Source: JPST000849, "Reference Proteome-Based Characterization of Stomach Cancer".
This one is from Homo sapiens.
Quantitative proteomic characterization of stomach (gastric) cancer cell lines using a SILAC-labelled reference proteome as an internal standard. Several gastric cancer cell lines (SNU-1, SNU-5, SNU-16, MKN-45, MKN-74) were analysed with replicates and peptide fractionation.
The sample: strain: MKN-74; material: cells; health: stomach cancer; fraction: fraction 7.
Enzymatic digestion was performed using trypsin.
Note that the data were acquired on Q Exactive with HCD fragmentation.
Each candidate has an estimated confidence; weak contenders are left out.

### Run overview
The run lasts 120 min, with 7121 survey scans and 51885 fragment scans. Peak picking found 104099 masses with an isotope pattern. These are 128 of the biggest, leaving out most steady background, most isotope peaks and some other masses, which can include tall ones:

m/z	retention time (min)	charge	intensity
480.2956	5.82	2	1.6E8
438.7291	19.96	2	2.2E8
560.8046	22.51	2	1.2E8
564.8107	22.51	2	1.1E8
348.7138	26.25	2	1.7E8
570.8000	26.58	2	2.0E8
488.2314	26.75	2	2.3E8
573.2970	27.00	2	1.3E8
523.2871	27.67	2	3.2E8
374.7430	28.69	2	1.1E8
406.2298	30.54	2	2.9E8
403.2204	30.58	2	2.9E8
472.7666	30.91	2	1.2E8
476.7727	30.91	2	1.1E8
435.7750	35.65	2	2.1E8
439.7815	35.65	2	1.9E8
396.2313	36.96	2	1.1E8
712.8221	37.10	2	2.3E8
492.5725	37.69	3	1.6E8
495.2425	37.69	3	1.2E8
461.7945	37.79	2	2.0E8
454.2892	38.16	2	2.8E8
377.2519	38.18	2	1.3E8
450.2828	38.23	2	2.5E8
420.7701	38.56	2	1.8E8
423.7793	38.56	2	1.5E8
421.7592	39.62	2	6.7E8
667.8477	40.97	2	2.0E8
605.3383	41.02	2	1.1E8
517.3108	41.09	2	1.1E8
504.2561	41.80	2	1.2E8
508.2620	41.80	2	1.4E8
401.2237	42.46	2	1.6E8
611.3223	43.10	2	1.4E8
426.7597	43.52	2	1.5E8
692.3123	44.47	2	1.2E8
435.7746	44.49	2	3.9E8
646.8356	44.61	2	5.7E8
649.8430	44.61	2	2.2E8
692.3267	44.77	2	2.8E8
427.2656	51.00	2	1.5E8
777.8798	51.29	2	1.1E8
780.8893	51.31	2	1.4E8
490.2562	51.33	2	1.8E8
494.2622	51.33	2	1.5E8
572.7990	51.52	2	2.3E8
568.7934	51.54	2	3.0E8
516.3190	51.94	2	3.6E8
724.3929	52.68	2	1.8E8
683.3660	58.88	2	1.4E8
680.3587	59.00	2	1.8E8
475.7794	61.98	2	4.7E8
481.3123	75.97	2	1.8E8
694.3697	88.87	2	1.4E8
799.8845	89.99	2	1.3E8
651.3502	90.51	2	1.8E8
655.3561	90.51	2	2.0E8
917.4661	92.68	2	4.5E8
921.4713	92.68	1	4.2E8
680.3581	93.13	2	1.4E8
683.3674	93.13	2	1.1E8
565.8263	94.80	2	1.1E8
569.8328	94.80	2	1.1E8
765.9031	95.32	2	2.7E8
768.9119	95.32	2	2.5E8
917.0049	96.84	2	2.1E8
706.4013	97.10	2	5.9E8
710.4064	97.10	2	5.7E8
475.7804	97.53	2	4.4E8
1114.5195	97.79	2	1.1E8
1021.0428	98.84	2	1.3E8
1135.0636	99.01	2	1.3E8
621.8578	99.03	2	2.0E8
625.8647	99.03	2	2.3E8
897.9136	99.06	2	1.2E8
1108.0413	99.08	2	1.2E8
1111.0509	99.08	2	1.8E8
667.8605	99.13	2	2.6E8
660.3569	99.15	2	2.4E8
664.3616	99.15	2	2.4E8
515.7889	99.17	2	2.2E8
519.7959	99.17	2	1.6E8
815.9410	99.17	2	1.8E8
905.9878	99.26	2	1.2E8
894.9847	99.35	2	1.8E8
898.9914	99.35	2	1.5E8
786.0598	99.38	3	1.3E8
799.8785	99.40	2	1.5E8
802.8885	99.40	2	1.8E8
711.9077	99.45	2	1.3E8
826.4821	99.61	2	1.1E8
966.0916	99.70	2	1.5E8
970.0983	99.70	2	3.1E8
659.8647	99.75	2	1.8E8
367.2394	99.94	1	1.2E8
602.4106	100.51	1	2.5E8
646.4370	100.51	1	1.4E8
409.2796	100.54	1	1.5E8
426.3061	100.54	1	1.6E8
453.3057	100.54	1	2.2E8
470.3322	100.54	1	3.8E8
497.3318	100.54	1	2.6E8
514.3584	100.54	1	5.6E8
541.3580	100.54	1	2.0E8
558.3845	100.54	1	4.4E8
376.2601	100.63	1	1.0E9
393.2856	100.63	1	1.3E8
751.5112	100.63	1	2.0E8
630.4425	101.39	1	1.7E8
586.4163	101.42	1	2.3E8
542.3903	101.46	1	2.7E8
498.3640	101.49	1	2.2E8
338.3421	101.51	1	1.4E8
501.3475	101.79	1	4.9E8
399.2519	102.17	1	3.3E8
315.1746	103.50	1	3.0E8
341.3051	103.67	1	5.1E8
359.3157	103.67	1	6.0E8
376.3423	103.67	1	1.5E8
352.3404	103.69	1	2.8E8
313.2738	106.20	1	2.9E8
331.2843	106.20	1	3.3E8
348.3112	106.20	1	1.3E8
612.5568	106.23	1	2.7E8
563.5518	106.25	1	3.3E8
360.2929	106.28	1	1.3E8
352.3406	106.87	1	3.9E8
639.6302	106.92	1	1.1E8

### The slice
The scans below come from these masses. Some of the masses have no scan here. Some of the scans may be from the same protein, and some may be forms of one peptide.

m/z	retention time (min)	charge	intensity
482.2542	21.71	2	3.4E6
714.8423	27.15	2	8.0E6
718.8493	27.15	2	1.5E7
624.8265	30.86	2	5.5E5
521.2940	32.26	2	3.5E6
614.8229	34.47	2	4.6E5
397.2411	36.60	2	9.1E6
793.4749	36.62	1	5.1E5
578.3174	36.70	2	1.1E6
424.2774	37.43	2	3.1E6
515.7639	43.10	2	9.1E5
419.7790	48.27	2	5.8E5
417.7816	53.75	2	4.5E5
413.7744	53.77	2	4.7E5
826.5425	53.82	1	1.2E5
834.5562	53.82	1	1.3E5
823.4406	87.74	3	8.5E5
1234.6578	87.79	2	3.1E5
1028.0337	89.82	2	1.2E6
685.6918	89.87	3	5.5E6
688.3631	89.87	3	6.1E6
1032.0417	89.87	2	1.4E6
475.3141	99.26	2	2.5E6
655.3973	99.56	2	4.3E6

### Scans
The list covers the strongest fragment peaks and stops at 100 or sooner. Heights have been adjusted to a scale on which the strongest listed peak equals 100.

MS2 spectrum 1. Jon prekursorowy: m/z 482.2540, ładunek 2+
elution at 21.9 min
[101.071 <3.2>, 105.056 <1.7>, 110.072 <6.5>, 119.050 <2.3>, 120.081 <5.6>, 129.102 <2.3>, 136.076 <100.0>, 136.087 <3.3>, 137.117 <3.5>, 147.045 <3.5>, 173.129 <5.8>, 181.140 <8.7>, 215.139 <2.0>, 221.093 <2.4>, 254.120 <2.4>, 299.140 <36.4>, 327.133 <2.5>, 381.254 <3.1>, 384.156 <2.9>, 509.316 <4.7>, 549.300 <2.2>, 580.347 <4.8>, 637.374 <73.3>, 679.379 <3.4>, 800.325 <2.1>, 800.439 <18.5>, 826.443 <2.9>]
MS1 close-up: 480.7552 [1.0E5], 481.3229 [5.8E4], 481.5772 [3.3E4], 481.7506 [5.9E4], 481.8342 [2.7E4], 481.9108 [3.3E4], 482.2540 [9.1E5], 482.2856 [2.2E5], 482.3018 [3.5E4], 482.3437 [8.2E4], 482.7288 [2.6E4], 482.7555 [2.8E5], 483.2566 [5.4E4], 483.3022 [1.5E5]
Top candidate: YYGAQTVR[Label:13C(6)] (secure)
Protein: Fumarate hydratase, mitochondrial (FH, P07954)
Peak annotations: [(181.140, "y1 +R[Label:13C(6)]"), (381.254, "y3 +TV"), (509.316, "y4 +Q"), (580.347, "y5 +A"), (637.374, "y6 +G"), (800.439, "y7 +Y"), (327.133, "b2 +YY"), (384.156, "b3 +G"), (299.140, "a2"), (221.093, "int(YG)"), (101.071, "imm(Q)"), (136.076, "imm(Y)")]

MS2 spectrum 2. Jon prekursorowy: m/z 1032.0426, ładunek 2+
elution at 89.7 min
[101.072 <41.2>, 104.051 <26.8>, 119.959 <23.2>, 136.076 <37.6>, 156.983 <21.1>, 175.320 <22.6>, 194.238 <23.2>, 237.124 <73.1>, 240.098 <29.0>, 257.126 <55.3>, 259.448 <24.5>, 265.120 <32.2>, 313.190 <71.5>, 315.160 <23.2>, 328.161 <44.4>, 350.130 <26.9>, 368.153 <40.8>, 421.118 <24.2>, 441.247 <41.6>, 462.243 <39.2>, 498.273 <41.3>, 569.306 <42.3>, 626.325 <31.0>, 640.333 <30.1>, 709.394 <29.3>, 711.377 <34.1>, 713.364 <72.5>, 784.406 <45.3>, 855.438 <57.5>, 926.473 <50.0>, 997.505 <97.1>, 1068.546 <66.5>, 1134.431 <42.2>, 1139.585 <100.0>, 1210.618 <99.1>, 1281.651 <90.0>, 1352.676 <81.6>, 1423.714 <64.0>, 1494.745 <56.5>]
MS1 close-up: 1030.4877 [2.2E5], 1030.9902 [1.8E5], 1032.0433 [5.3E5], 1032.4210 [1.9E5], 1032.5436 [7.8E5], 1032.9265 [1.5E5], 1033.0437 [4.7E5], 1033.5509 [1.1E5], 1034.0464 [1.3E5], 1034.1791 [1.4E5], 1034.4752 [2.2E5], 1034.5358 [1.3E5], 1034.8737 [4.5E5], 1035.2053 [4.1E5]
Top candidate: LAQQQAAAAAAAAAAASQQGSAK[Label:13C(6)15N(2)] (secure)
Protein: F-box-like/WD repeat-containing protein TBL1XR1 (TBL1XR1, Q9BZK7)
Peak annotations: [(498.273, "y5"), (626.325, "y6 +Q"), (713.364, "y7 +S"), (784.406, "y8 +A"), (855.438, "y9 +A"), (926.473, "y10 +A"), (997.505, "y11 +A"), (1068.546, "y12 +A"), (1139.585, "y13 +A"), (1210.618, "y14 +A"), (1281.651, "y15 +A"), (1352.676, "y16 +A"), (1423.714, "y17 +A"), (1494.745, "y18 +A"), (313.190, "b3 +LAQ"), (441.247, "b4 +Q"), (569.306, "b5 +Q"), (640.333, "b6 +A"), (711.377, "b7 +A"), (328.161, "int(AQQ)"), (101.072, "imm(Q)")]

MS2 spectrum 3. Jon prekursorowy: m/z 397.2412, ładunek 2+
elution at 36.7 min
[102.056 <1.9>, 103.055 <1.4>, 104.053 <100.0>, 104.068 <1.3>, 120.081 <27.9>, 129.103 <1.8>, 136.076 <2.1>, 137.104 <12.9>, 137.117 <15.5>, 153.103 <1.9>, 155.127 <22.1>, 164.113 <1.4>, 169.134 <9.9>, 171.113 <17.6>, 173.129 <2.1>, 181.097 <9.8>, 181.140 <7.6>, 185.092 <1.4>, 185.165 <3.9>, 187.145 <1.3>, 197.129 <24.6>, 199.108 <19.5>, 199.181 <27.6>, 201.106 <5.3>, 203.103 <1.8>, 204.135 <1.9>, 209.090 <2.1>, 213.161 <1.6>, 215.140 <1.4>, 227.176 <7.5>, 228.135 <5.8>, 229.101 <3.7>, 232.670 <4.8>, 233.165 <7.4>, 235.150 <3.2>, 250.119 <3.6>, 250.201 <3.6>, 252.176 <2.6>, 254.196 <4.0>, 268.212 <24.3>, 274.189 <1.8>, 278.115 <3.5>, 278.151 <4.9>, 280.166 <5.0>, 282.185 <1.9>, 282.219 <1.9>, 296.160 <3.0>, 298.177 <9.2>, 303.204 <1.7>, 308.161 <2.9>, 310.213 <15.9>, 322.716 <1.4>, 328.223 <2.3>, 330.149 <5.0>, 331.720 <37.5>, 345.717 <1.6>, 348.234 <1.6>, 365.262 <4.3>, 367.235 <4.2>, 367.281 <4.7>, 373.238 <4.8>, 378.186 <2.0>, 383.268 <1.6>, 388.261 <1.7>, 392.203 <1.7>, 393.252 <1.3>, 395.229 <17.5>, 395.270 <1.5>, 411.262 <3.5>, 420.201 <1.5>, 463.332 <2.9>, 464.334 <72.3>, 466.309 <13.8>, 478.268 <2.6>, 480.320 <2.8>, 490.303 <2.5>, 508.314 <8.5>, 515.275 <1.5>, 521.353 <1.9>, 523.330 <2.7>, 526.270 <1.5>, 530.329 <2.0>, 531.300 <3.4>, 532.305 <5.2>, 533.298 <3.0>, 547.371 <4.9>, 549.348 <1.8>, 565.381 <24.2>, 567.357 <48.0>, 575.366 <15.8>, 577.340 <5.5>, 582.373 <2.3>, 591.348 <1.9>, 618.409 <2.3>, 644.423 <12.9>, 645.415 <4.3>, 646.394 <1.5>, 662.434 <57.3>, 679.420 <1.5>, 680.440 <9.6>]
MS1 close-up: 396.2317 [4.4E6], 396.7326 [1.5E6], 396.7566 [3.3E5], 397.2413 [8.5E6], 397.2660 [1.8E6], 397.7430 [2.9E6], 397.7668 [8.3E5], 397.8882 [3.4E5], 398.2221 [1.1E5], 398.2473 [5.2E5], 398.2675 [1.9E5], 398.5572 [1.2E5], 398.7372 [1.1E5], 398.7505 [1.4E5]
Top candidate: MPTPVIK[Label:13C(6)15N(2)] (secure)
Protein: Fumarate hydratase, mitochondrial (FH, P07954)
Peak annotations: [(155.127, "y1 +K[Label:13C(6)15N(2)]"), (268.212, "y2 +I"), (367.281, "y3 +V"), (464.334, "y4 +P"), (232.670, "y4++"), (565.381, "y5 +T"), (662.434, "y6 +P"), (331.720, "y6++"), (229.101, "b2 +MP"), (330.149, "b3 +T"), (526.270, "b5 +PV"), (137.117, "y1-H2O"), (250.201, "y2-H2O"), (547.371, "y5-H2O"), (274.189, "y5-H2O++"), (644.423, "y6-H2O"), (322.716, "y6-H2O++"), (201.106, "a2"), (169.134, "int(PV-CO)"), (171.113, "int(PT-CO)"), (181.097, "int(PT-H2O)"), (185.165, "int(VI-CO)"), (197.129, "int(PV)"), (199.108, "int(PT)"), (213.161, "int(VI)"), (278.151, "int(PTP-H2O)"), (280.166, "int(TPV-H2O)"), (296.160, "int(PTP)"), (298.177, "int(TPV)"), (310.213, "int(PVI)"), (395.229, "int(PTPV)"), (411.262, "int(TPVI)"), (508.314, "int(PTPVI)"), (104.053, "imm(M)")]

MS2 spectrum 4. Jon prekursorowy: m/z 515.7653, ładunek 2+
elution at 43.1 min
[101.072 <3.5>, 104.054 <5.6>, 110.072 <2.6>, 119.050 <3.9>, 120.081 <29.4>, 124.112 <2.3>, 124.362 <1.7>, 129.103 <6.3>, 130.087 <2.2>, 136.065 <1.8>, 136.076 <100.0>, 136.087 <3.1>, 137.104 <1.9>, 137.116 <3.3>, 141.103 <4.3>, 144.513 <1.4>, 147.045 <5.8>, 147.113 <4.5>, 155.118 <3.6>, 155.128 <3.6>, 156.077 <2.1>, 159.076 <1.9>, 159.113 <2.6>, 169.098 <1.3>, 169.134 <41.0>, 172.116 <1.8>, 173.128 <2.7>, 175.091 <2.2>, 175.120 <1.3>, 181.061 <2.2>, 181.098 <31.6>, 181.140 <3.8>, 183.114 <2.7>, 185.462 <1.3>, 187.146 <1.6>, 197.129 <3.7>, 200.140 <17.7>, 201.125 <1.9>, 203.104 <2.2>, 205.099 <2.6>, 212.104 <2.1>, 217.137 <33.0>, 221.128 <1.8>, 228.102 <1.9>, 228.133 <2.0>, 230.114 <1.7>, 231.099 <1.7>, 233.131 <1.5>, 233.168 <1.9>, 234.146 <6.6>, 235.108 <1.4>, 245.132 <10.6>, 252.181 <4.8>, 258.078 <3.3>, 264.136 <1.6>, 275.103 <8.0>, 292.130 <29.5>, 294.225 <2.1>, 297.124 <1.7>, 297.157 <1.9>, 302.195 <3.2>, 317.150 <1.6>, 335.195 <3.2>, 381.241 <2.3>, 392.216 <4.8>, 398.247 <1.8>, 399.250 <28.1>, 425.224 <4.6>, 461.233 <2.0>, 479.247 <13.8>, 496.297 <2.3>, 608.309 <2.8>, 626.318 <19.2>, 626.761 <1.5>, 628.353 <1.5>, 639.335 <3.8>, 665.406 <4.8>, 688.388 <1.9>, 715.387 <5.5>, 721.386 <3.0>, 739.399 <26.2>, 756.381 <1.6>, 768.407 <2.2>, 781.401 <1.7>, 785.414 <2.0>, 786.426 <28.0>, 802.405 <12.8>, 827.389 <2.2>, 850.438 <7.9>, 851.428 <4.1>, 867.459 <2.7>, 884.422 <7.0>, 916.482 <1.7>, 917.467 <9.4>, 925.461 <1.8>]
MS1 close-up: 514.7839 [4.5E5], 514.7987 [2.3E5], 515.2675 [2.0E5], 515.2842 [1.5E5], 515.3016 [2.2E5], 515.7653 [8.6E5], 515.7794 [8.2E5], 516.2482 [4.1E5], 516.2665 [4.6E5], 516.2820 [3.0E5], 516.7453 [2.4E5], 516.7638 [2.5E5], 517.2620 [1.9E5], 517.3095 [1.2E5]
Top candidate: YQIFSGTSK (secure)
Protein: N-myc-interactor (NMI, Q13287)
Peak annotations: [(147.113, "y1 +K"), (234.146, "y2 +S"), (335.195, "y3 +T"), (392.216, "y4 +G"), (479.247, "y5 +S"), (626.318, "y6 +F"), (739.399, "y7 +I"), (867.459, "y8 +Q"), (292.130, "b2 +YQ"), (884.422, "b8"), (129.103, "y1-H2O"), (130.087, "y1-NH3"), (461.233, "y5-H2O"), (608.309, "y6-H2O"), (721.386, "y7-H2O"), (850.438, "y8-NH3"), (425.224, "y8-H2O++"), (275.103, "b2-NH3"), (264.136, "a2"), (159.076, "int(GT)"), (235.108, "int(FS)"), (101.072, "imm(Q)"), (120.081, "imm(F)"), (136.076, "imm(Y)")]

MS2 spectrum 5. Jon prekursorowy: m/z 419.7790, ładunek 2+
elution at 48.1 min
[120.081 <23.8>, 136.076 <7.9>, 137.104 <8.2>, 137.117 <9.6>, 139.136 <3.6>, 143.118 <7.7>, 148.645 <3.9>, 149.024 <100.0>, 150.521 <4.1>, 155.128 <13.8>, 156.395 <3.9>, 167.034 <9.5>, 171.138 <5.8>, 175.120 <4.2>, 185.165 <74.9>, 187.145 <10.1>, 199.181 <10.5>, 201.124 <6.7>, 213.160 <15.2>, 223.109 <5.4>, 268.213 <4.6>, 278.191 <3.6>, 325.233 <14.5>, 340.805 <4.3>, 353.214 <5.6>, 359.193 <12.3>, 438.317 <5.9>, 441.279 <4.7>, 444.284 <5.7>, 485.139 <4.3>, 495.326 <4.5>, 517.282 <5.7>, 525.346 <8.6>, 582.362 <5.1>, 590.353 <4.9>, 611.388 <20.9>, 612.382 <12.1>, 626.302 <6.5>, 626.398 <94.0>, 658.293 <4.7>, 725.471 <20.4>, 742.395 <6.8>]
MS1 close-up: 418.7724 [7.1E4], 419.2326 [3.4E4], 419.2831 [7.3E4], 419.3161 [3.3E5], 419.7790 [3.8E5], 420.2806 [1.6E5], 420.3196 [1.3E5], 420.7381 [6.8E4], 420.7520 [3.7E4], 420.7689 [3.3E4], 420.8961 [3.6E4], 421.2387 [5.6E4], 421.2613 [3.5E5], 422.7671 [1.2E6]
Top candidate: IVTSLGLK[Label:13C(6)15N(2)] (secure)
Protein: Elongation factor-like GTPase 1 (EFL1, Q7Z2Z2)
Peak annotations: [(155.128, "y1 +K[Label:13C(6)15N(2)]"), (268.213, "y2 +L"), (325.233, "y3 +G"), (438.317, "y4 +L"), (525.346, "y5 +S"), (626.398, "y6 +T"), (725.471, "y7 +V"), (213.160, "b2 +IV"), (137.117, "y1-H2O"), (185.165, "a2"), (201.124, "int(VT)"), (359.193, "int(TSLG)")]

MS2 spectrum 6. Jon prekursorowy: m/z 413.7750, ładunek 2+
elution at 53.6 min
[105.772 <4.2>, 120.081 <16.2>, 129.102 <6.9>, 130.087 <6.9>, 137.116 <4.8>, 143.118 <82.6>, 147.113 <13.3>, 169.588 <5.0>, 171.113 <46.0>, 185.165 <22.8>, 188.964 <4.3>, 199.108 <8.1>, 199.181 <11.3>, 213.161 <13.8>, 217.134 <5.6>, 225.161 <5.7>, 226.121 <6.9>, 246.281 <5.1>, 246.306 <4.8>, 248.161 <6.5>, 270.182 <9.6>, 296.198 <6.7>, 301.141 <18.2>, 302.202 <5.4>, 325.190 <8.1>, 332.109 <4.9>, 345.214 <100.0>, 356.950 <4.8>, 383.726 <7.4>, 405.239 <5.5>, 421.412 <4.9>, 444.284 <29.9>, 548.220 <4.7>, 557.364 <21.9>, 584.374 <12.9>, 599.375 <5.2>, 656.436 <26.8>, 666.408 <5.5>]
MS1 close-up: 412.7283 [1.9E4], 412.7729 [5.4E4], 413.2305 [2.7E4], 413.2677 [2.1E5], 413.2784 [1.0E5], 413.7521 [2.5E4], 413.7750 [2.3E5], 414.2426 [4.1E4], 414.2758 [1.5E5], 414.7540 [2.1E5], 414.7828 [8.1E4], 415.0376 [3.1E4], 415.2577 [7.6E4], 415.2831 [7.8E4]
Top candidate: GLVLVPTK (secure)
Protein: Probable ATP-dependent RNA helicase DDX56 (DDX56, Q9NY93)
Peak annotations: [(147.113, "y1 +K"), (248.161, "y2 +T"), (345.214, "y3 +P"), (444.284, "y4 +V"), (557.364, "y5 +L"), (656.436, "y6 +V"), (171.113, "b2 +GL"), (270.182, "b3 +V"), (129.102, "y1-H2O"), (130.087, "y1-NH3"), (143.118, "a2"), (185.165, "int(LV-CO)"), (199.108, "int(PT)"), (213.161, "int(LV)")]

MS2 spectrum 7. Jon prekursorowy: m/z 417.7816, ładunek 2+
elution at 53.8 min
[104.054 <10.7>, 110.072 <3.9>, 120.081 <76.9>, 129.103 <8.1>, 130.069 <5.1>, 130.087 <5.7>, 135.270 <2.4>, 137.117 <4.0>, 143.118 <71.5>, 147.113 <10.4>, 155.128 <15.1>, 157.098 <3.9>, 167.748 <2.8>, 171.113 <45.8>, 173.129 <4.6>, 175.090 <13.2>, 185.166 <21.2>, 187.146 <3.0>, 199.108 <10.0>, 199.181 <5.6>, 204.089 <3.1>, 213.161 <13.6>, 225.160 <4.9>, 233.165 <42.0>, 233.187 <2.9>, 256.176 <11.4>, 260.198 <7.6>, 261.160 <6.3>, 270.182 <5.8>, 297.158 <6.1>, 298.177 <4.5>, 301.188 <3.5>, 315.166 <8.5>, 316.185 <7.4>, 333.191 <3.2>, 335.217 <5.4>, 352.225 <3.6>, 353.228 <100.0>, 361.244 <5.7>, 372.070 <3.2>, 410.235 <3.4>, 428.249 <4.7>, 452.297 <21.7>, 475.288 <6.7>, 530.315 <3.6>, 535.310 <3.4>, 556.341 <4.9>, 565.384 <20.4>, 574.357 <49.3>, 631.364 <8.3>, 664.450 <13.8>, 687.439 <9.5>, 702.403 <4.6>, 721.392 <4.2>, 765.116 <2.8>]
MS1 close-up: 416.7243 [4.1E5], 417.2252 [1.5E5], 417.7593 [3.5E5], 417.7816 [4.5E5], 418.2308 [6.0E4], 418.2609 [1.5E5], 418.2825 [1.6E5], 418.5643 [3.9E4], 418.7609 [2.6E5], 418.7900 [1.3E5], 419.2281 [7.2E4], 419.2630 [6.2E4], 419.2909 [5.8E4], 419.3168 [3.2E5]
Relative to scan 6, the neutral mass is about 8.01 Da heavier. The peaks in common include that scan's b2 and b3. Moved by the same mass: scan 6's y1 to 155.128, y2 to 256.176, y3 to 353.228, y4 to 452.297, y5 to 565.384.
Top candidate: GLVLVPTK[Label:13C(6)15N(2)] (secure)
Protein: Probable ATP-dependent RNA helicase DDX56 (DDX56, Q9NY93)
Peak annotations: [(155.128, "y1 +K[Label:13C(6)15N(2)]"), (256.176, "y2 +T"), (353.228, "y3 +P"), (452.297, "y4 +V"), (565.384, "y5 +L"), (664.450, "y6 +V"), (171.113, "b2 +GL"), (270.182, "b3 +V"), (137.117, "y1-H2O"), (335.217, "y3-H2O"), (143.118, "a2"), (185.166, "int(LV-CO)"), (199.108, "int(PT)"), (213.161, "int(LV)"), (298.177, "int(VPT)")]

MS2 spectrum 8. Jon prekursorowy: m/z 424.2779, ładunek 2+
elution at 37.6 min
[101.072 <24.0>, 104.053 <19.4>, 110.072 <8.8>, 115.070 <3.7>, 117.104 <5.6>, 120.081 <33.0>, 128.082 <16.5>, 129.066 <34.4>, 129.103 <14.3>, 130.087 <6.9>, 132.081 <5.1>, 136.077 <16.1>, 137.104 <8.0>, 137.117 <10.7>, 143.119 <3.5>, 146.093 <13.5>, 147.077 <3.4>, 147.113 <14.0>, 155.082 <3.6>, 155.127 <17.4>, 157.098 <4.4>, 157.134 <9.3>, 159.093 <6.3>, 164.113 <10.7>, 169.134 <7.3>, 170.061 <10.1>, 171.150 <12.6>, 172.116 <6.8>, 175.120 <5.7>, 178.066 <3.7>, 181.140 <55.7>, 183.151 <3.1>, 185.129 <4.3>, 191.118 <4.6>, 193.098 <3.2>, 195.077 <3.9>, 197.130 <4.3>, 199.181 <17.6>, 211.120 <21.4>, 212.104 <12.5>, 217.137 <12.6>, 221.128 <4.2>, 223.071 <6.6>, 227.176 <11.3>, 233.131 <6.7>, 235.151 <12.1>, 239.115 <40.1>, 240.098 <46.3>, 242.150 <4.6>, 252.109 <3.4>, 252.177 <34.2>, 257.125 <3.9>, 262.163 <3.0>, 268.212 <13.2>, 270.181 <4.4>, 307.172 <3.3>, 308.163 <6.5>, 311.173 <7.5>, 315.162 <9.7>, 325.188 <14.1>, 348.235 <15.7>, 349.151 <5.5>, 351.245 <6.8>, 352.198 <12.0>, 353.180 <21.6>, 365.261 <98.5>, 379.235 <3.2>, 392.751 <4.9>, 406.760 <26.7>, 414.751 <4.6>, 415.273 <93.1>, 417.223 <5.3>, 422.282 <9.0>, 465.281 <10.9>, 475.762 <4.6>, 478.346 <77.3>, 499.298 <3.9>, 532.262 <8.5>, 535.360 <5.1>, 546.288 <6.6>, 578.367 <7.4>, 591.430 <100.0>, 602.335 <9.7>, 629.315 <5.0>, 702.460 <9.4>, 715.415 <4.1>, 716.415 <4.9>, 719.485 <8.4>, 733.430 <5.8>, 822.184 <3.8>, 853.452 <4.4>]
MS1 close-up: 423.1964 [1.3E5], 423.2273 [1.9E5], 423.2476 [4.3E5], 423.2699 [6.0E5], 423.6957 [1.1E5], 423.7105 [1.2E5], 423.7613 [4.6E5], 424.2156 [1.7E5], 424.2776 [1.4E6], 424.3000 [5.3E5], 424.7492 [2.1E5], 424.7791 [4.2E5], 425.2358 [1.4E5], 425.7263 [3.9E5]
Top candidate: QQLILAR[Label:13C(6)] (secure)
Protein: 26S proteasome non-ATPase regulatory subunit 8 (PSMD8, P48556)
Peak annotations: [(181.140, "y1 +R[Label:13C(6)]"), (252.177, "y2 +A"), (365.261, "y3 +L"), (478.346, "y4 +I"), (591.430, "y5 +L"), (719.485, "y6 +Q"), (257.125, "b2 +QQ"), (164.113, "y1-NH3"), (235.151, "y2-NH3"), (348.235, "y3-NH3"), (702.460, "y6-NH3"), (239.115, "b2-H2O"), (240.098, "b2-NH3"), (352.198, "b3-H2O"), (353.180, "b3-NH3"), (465.281, "b4-H2O"), (578.367, "b5-H2O"), (101.072, "a1"), (415.273, "p-H2O++"), (157.134, "int(LA-CO)"), (185.129, "int(LA)"), (199.181, "int(LI-CO)"), (227.176, "int(LI)"), (242.150, "int(QL)")]

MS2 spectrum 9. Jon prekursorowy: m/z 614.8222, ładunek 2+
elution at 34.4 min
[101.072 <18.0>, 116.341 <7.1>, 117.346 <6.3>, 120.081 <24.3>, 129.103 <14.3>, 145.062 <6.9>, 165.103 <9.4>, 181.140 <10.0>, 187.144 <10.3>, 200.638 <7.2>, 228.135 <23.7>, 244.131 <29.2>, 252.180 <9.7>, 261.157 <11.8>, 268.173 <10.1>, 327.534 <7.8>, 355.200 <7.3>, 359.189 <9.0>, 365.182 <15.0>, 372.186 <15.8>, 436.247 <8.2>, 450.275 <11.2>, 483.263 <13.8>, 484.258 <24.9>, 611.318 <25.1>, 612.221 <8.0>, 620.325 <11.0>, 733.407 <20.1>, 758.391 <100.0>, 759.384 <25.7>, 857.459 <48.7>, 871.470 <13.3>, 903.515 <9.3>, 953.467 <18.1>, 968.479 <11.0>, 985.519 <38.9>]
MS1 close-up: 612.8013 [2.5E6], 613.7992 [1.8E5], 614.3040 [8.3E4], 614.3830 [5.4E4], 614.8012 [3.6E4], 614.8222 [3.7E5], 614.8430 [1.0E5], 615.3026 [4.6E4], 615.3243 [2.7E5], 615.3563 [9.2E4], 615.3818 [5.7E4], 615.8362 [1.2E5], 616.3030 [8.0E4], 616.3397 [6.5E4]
Top candidate: SGVQVFQQSSR[Label:13C(6)] (secure)
Protein: 5'-3' exoribonuclease 1 (XRN1, Q8IZH2)
Peak annotations: [(181.140, "y1 +R[Label:13C(6)]"), (268.173, "y2 +S"), (355.200, "y3 +S"), (483.263, "y4 +Q"), (611.318, "y5 +Q"), (758.391, "y6 +F"), (857.459, "y7 +V"), (985.519, "y8 +Q"), (145.062, "b2 +SG"), (244.131, "b3 +V"), (372.186, "b4 +Q"), (968.479, "y8-NH3"), (484.258, "y8-H2O++"), (228.135, "int(VQ)"), (101.072, "imm(Q)"), (120.081, "imm(F)")]

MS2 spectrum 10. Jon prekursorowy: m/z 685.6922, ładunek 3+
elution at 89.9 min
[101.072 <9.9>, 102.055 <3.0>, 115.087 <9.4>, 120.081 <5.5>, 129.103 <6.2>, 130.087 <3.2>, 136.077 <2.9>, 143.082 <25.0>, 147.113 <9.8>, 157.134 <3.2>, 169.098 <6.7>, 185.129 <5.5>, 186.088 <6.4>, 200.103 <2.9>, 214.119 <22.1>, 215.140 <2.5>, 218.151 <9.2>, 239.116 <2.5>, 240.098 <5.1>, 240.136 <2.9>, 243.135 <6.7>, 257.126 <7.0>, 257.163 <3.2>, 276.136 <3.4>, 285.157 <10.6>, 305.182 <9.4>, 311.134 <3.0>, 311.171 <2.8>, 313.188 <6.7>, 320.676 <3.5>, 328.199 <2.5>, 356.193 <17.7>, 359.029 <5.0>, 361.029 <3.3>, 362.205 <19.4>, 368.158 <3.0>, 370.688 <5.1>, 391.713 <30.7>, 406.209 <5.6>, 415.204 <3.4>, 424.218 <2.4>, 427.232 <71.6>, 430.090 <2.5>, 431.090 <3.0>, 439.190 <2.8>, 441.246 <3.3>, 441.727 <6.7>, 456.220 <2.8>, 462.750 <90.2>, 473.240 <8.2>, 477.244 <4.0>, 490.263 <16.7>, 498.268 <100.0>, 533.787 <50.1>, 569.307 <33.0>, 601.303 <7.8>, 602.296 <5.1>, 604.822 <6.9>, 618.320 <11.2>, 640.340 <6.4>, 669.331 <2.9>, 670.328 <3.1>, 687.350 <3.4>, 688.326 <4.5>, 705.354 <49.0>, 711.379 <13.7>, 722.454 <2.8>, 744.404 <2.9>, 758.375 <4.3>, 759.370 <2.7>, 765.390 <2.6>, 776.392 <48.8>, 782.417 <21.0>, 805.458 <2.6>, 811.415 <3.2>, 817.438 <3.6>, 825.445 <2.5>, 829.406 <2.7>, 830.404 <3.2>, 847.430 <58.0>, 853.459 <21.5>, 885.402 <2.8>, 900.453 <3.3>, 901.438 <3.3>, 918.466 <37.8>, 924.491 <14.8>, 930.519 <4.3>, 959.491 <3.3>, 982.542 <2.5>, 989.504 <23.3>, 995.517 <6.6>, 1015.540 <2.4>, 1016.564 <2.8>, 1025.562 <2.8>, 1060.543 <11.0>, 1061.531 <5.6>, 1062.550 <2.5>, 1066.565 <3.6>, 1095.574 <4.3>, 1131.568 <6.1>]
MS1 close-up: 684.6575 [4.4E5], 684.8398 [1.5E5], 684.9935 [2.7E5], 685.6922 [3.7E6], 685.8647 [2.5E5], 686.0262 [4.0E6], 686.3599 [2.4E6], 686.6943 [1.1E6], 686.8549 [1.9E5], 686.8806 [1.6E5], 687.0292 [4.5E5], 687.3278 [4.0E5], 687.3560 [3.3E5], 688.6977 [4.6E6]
Against scan 2, this peptide measures about 8.02 Da lighter. Shared peaks include that scan's b3, b4, b5, b6 and b7. Moved by the same mass: scan 2's y5 to 490.263, y6 to 618.320, y7 to 705.354, y8 to 776.392, y9 to 847.430.
Top candidate: LAQQQAAAAAAAAAAASQQGSAK (secure)
Protein: F-box-like/WD repeat-containing protein TBL1XR1 (TBL1XR1, Q9BZK7)
Peak annotations: [(147.113, "y1 +K"), (218.151, "y2 +A"), (305.182, "y3 +S"), (362.205, "y4 +G"), (490.263, "y5 +Q"), (618.320, "y6 +Q"), (705.354, "y7 +S"), (776.392, "y8 +A"), (847.430, "y9 +A"), (424.218, "y9++"), (918.466, "y10 +A"), (989.504, "y11 +A"), (1060.543, "y12 +A"), (1131.568, "y13 +A"), (185.129, "b2 +LA"), (313.188, "b3 +Q"), (441.246, "b4 +Q"), (569.307, "b5 +Q"), (640.340, "b6 +A"), (711.379, "b7 +A"), (782.417, "b8 +A"), (853.459, "b9 +A"), (924.491, "b10 +A"), (1066.565, "b12 +AA"), (129.103, "y1-H2O"), (130.087, "y1-NH3"), (473.240, "y5-NH3"), (687.350, "y7-H2O"), (688.326, "y7-NH3"), (758.375, "y8-H2O"), (759.370, "y8-NH3"), (830.404, "y9-NH3"), (900.453, "y10-H2O"), (901.438, "y10-NH3"), (765.390, "b8-NH3"), (157.134, "a2"), (115.087, "int(AA-CO)"), (143.082, "int(AA)"), (186.088, "int(QG)"), (200.103, "int(AQ)"), (214.119, "int(AAA)"), (257.126, "int(QQ)"), (285.157, "int(AAAA)"), (456.220, "int(AQQQ)"), (101.072, "imm(Q)")]

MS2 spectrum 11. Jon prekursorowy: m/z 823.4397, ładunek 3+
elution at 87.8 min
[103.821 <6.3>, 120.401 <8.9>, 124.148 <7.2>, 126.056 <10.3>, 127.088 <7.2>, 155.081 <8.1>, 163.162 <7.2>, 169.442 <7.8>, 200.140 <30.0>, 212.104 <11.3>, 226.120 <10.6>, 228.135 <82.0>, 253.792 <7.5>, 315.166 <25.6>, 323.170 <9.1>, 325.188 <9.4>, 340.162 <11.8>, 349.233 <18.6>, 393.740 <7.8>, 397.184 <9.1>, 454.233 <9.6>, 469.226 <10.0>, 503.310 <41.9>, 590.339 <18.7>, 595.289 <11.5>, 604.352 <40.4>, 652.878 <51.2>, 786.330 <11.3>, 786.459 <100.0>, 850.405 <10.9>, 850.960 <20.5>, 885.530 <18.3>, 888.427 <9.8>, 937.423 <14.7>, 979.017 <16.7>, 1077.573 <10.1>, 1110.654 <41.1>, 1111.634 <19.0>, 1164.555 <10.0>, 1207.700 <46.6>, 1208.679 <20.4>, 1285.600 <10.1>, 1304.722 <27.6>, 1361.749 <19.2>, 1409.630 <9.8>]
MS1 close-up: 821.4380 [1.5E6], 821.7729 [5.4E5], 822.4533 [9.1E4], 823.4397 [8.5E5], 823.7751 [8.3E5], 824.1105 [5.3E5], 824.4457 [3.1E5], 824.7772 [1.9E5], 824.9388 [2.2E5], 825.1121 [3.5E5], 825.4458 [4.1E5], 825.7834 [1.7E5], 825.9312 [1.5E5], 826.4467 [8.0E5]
Top candidate: NLSPTPASPNQGPPPQVPVSPGPPK[Label:13C(6)15N(2)] (secure)
Protein: Endoplasmic reticulum junction formation protein lunapark (LNPK, Q9C0E8)
Peak annotations: [(349.233, "y3 +PPK[Label:13C(6)15N(2)]"), (503.310, "y5 +PG"), (590.339, "y6 +S"), (786.459, "y8 +PV"), (393.740, "y8++"), (885.530, "y9 +V"), (1110.654, "y11 +PQ"), (1207.700, "y12 +P"), (604.352, "y12++"), (1304.722, "y13 +P"), (652.878, "y13++"), (1361.749, "y14 +G"), (850.960, "y17++ +PNQ"), (1077.573, "y22++"), (228.135, "b2 +NL"), (315.166, "b3 +S"), (1164.555, "b12"), (200.140, "a2"), (127.088, "int(GP-CO)"), (155.081, "int(GP)"), (212.104, "int(PN)"), (226.120, "int(PQ)"), (323.170, "int(PPQ)"), (325.188, "int(PQV)"), (340.162, "int(PNQ)"), (397.184, "int(PNQG)"), (454.233, "int(PTPAS)"), (595.289, "int(PASPNQ)")]

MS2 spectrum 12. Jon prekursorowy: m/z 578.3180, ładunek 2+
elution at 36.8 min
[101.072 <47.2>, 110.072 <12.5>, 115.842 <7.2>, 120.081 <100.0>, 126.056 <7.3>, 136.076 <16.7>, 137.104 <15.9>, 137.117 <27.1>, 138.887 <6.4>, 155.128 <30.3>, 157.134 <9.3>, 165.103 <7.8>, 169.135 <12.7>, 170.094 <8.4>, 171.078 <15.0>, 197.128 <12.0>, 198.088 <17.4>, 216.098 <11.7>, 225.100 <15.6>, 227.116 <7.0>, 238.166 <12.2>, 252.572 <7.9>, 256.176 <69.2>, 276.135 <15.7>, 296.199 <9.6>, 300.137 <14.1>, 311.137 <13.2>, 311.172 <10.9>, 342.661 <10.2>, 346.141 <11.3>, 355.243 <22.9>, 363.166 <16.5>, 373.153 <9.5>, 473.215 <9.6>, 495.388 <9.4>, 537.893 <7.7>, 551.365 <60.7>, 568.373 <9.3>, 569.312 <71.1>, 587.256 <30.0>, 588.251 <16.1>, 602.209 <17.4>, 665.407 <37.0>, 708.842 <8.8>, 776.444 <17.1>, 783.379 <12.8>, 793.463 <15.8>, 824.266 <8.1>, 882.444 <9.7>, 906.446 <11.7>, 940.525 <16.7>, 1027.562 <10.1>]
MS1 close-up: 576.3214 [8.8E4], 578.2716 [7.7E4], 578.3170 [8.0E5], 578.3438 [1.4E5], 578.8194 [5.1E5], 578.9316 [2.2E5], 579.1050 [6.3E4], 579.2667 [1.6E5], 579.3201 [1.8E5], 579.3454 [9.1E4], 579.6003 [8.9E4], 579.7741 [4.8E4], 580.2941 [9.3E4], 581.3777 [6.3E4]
Top candidate: QSFQNPVVTK[Label:13C(6)15N(2)] (secure)
Protein: E3 ubiquitin-protein ligase RNF113A (RNF113A, O15541)
Peak annotations: [(155.128, "y1 +K[Label:13C(6)15N(2)]"), (256.176, "y2 +T"), (355.243, "y3 +V"), (551.365, "y5 +PV"), (665.407, "y6 +N"), (793.463, "y7 +Q"), (940.525, "y8 +F"), (1027.562, "y9 +S"), (216.098, "b2 +QS"), (363.166, "b3 +F"), (137.117, "y1-H2O"), (238.166, "y2-H2O"), (776.444, "y7-NH3"), (198.088, "b2-H2O"), (346.141, "b3-NH3"), (473.215, "b4-H2O"), (587.256, "b5-H2O"), (783.379, "b7-H2O"), (882.444, "b8-H2O"), (101.072, "a1"), (569.312, "p-H2O++"), (169.135, "int(PV-CO)"), (197.128, "int(PV)"), (276.135, "int(FQ)"), (296.199, "int(PVV)"), (311.172, "int(NPV)"), (120.081, "imm(F)")]

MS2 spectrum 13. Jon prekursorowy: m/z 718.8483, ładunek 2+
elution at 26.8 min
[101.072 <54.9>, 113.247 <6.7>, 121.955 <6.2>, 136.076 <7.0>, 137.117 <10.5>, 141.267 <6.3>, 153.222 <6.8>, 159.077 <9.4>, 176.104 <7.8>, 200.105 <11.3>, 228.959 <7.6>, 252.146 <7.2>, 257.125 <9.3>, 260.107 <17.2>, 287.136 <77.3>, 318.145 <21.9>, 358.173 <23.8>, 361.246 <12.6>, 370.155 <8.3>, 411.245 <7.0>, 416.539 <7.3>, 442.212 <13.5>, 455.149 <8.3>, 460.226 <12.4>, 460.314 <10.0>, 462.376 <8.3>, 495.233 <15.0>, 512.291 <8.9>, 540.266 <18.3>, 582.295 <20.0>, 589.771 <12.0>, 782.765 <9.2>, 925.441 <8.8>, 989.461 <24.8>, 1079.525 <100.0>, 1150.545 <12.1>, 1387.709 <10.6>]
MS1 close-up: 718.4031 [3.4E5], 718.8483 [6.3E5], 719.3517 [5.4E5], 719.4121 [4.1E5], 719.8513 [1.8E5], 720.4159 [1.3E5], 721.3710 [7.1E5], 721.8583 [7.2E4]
Top candidate: TGQAPGYSYTAANK[Label:13C(6)15N(2)] (probable)
Protein: Cytochrome c (CYCS, P99999)
Peak annotations: [(411.245, "y4"), (512.291, "y5 +T"), (925.441, "y8 +YSY"), (1079.525, "y10 +PG"), (540.266, "y10++"), (159.077, "b2 +TG"), (287.136, "b3 +Q"), (358.173, "b4 +A"), (137.117, "y1-H2O"), (252.146, "y2-NH3"), (200.105, "int(QA)"), (257.125, "int(GQA)"), (318.145, "int(PGY)"), (101.072, "imm(Q)"), (136.076, "imm(Y)")]

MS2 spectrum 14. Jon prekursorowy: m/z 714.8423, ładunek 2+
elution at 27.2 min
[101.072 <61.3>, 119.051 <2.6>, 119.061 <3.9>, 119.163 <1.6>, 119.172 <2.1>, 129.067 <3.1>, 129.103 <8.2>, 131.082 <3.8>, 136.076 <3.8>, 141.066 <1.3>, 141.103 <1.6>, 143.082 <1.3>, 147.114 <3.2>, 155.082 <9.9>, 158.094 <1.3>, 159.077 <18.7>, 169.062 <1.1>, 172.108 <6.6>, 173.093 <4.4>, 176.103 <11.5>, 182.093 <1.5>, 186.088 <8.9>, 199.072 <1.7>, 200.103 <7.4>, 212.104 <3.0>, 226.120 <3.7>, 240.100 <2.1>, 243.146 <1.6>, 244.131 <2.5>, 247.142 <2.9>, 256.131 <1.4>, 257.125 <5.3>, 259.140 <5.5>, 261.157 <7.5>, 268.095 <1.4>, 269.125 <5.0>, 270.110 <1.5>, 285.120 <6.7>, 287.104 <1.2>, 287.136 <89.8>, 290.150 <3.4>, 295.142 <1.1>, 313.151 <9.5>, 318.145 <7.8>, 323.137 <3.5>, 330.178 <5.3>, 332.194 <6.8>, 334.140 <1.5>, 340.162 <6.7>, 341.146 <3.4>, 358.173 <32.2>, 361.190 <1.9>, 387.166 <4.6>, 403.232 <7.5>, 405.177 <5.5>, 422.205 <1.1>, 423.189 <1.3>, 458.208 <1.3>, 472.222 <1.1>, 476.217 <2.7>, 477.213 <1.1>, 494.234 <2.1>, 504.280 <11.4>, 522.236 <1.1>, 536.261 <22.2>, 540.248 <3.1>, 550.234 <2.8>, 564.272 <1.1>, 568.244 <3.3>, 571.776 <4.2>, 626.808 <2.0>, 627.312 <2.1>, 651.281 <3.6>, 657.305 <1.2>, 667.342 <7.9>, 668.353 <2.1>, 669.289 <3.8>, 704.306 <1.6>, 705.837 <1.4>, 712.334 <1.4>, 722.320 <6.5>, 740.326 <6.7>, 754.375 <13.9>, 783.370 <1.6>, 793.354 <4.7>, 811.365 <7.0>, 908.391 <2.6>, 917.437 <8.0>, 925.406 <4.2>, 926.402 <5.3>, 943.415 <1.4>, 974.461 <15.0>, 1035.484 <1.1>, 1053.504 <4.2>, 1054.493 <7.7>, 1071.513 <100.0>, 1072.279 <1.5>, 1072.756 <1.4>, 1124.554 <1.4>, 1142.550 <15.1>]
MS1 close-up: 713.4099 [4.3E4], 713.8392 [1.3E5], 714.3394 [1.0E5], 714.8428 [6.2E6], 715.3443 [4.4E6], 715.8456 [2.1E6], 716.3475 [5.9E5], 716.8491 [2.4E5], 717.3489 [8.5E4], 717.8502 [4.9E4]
Against scan 13, the neutral mass is about 8.01 Da lighter. Recurring here: scan 13's b2, b3 and b4. Shifted by that mass, divided by the ion's charge: scan 13's y4 to 403.232, y5 to 504.280, y8 to 917.437, y10 to 1071.513, y10++ to 536.261.
Top candidate: TGQAPGYSYTAANK (secure)
Protein: Cytochrome c (CYCS, P99999)
Peak annotations: [(147.114, "y1 +K"), (261.157, "y2 +N"), (332.194, "y3 +A"), (403.232, "y4 +A"), (504.280, "y5 +T"), (667.342, "y6 +Y"), (754.375, "y7 +S"), (917.437, "y8 +Y"), (974.461, "y9 +G"), (1071.513, "y10 +P"), (536.261, "y10++"), (1142.550, "y11 +A"), (571.776, "y11++"), (159.077, "b2 +TG"), (287.136, "b3 +Q"), (358.173, "b4 +A"), (925.406, "b9"), (129.103, "y1-H2O"), (243.146, "y2-H2O"), (244.131, "y2-NH3"), (1053.504, "y10-H2O"), (1054.493, "y10-NH3"), (626.808, "y12-H2O++"), (141.066, "b2-H2O"), (269.125, "b3-H2O"), (270.110, "b3-NH3"), (340.162, "b4-H2O"), (341.146, "b4-NH3"), (494.234, "b6-H2O"), (657.305, "b7-H2O"), (131.082, "a2"), (259.140, "a3"), (330.178, "a4"), (705.837, "p-H2O++"), (143.082, "int(AA)"), (155.082, "int(PG)"), (158.094, "int(GQ-CO)"), (172.108, "int(QA-CO)"), (173.093, "int(TA)"), (186.088, "int(GQ)"), (200.103, "int(QA)"), (226.120, "int(APG)"), (257.125, "int(GQA)"), (318.145, "int(PGY)"), (405.177, "int(PGYS)"), (423.189, "int(SYTA)"), (568.244, "int(PGYSY)"), (669.289, "int(PGYSYT)"), (101.072, "imm(Q)"), (136.076, "imm(Y)"), (627.312, "y12-H2O++ iso1")]

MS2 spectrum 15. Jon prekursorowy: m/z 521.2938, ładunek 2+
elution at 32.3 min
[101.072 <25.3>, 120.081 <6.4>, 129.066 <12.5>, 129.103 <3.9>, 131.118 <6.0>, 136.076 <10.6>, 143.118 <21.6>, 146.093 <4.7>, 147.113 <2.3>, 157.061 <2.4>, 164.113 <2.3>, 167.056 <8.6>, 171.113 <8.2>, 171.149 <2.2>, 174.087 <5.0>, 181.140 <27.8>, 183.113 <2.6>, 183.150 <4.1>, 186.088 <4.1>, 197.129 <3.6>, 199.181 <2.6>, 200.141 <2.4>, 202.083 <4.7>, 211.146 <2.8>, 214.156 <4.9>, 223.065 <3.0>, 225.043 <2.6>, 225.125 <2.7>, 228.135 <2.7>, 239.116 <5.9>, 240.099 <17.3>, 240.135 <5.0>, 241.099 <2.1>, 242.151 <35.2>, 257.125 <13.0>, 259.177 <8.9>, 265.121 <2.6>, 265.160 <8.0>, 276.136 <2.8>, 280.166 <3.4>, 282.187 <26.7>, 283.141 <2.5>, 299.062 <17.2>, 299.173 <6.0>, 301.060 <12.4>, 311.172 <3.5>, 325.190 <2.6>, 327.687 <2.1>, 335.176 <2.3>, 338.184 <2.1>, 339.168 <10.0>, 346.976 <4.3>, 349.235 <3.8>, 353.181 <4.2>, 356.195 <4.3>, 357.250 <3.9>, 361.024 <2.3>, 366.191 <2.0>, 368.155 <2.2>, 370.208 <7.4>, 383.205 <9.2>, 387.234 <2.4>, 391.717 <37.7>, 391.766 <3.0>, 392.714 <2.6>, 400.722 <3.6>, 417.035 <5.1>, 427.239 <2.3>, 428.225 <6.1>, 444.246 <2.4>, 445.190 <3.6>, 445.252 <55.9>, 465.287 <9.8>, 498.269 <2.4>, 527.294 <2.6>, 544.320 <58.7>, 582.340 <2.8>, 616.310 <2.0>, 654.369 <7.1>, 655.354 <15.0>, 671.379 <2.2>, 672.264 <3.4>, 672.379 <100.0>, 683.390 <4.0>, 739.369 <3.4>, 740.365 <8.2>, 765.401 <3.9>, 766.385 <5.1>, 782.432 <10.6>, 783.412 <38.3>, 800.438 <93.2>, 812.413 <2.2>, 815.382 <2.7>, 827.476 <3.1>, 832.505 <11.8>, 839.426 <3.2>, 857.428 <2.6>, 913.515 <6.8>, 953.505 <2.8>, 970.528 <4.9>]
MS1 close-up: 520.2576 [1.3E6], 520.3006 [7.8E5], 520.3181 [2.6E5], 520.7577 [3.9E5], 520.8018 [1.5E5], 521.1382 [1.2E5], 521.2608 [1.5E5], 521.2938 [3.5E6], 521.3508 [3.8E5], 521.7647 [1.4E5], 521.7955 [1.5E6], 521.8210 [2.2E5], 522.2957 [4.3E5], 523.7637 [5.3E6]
Top candidate: AGIQQVYTR[Label:13C(6)] (secure)
Protein: Cullin-1 (CUL1, Q13616)
Peak annotations: [(181.140, "y1 +R[Label:13C(6)]"), (282.187, "y2 +T"), (445.252, "y3 +Y"), (544.320, "y4 +V"), (672.379, "y5 +Q"), (800.438, "y6 +Q"), (400.722, "y6++"), (913.515, "y7 +I"), (129.066, "b2 +AG"), (242.151, "b3 +I"), (370.208, "b4 +Q"), (498.269, "b5 +Q"), (164.113, "y1-NH3"), (265.160, "y2-NH3"), (427.239, "y3-H2O"), (428.225, "y3-NH3"), (527.294, "y4-NH3"), (654.369, "y5-H2O"), (655.354, "y5-NH3"), (327.687, "y5-H2O++"), (782.432, "y6-H2O"), (783.412, "y6-NH3"), (391.717, "y6-H2O++"), (353.181, "b4-NH3"), (101.072, "a2"), (214.156, "a3"), (143.118, "int(GI-CO)"), (171.113, "int(GI)"), (200.141, "int(QV-CO)"), (228.135, "int(QV)"), (257.125, "int(QQ)"), (265.121, "int(YT)"), (299.173, "int(GIQ)"), (356.195, "int(QQV)"), (136.076, "imm(Y)")]

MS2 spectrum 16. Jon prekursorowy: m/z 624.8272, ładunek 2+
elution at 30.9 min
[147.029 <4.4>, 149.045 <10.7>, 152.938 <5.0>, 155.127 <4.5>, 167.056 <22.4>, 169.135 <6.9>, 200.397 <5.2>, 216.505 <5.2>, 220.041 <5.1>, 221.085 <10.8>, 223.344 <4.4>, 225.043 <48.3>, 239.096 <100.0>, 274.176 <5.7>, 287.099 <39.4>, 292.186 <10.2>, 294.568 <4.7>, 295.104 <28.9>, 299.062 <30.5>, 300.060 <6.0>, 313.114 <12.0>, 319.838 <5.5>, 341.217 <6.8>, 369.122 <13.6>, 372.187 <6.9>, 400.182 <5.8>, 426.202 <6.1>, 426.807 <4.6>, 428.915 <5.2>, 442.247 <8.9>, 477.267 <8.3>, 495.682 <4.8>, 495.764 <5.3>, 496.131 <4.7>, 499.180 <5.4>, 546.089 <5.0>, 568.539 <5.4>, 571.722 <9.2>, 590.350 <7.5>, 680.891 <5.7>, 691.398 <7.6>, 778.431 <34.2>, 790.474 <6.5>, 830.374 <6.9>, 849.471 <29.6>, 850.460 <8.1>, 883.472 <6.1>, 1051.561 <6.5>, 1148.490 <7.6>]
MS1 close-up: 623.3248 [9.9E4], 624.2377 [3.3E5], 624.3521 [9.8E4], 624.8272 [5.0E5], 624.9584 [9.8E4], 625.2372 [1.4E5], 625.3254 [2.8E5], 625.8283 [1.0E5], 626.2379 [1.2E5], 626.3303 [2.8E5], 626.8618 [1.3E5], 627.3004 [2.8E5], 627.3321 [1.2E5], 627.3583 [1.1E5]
Top candidate: DGNLASTLGQHK[Label:13C(6)15N(2)] (secure)
Protein: F-box-like/WD repeat-containing protein TBL1XR1 (TBL1XR1, Q9BZK7) (or a close relative)
Peak annotations: [(155.127, "y1 +K[Label:13C(6)15N(2)]"), (292.186, "y2 +H"), (477.267, "y4 +GQ"), (590.350, "y5 +L"), (691.398, "y6 +T"), (778.431, "y7 +S"), (849.471, "y8 +A"), (287.099, "b3 +DGN"), (400.182, "b4 +L"), (274.176, "y2-H2O"), (372.187, "a4")]

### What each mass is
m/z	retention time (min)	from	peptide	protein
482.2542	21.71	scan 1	YYGAQTVR[Label:13C(6)]	FH
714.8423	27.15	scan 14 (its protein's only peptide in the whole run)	TGQAPGYSYTAANK	CYCS (rests on one peptide)
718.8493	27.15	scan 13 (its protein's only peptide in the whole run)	TGQAPGYSYTAANK[Label:13C(6)15N(2)]	CYCS (rests on one peptide)
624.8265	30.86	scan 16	DGNLASTLGQHK[Label:13C(6)15N(2)]	TBL1XR1 (or a close relative)
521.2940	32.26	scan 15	AGIQQVYTR[Label:13C(6)]	CUL1
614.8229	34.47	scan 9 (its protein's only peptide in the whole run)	SGVQVFQQSSR[Label:13C(6)]	XRN1 (rests on one peptide)
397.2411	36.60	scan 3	MPTPVIK[Label:13C(6)15N(2)]	FH
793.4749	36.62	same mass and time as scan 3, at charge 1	MPTPVIK[Label:13C(6)15N(2)]	FH
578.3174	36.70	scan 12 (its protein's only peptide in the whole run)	QSFQNPVVTK[Label:13C(6)15N(2)]	RNF113A (rests on one peptide)
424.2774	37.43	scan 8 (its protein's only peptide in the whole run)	QQLILAR[Label:13C(6)]	PSMD8 (rests on one peptide)
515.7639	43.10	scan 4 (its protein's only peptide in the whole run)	YQIFSGTSK	NMI (rests on one peptide)
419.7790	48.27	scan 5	IVTSLGLK[Label:13C(6)15N(2)]	EFL1
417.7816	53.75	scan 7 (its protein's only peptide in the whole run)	GLVLVPTK[Label:13C(6)15N(2)]	DDX56 (rests on one peptide)
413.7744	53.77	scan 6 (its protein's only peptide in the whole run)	GLVLVPTK	DDX56 (rests on one peptide)
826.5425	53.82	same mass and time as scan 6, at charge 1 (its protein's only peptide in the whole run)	GLVLVPTK	DDX56 (rests on one peptide)
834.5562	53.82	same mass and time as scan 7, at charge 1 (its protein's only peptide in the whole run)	GLVLVPTK[Label:13C(6)15N(2)]	DDX56 (rests on one peptide)
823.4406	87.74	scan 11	NLSPTPASPNQGPPPQVPVSPGPPK[Label:13C(6)15N(2)]	LNPK
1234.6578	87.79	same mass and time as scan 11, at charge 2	NLSPTPASPNQGPPPQVPVSPGPPK[Label:13C(6)15N(2)]	LNPK
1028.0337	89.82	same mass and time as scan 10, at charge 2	LAQQQAAAAAAAAAAASQQGSAK	TBL1XR1
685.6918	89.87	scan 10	LAQQQAAAAAAAAAAASQQGSAK	TBL1XR1
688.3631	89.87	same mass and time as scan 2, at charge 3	LAQQQAAAAAAAAAAASQQGSAK[Label:13C(6)15N(2)]	TBL1XR1
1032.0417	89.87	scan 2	LAQQQAAAAAAAAAAASQQGSAK[Label:13C(6)15N(2)]	TBL1XR1
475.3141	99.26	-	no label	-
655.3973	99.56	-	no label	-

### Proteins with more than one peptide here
- Scans 1 and 3: 2 peptides of Fumarate hydratase, mitochondrial (FH, P07954). These scans cover residues 67-74 and 88-94 of its 510 residues.
- Scans 2, 10 and 16: 2 peptides of F-box-like/WD repeat-containing protein TBL1XR1 (TBL1XR1, Q9BZK7). These scans cover residues 103-125 and 255-266 of its 514 residues. 1 of the peptides could also come from a close relative.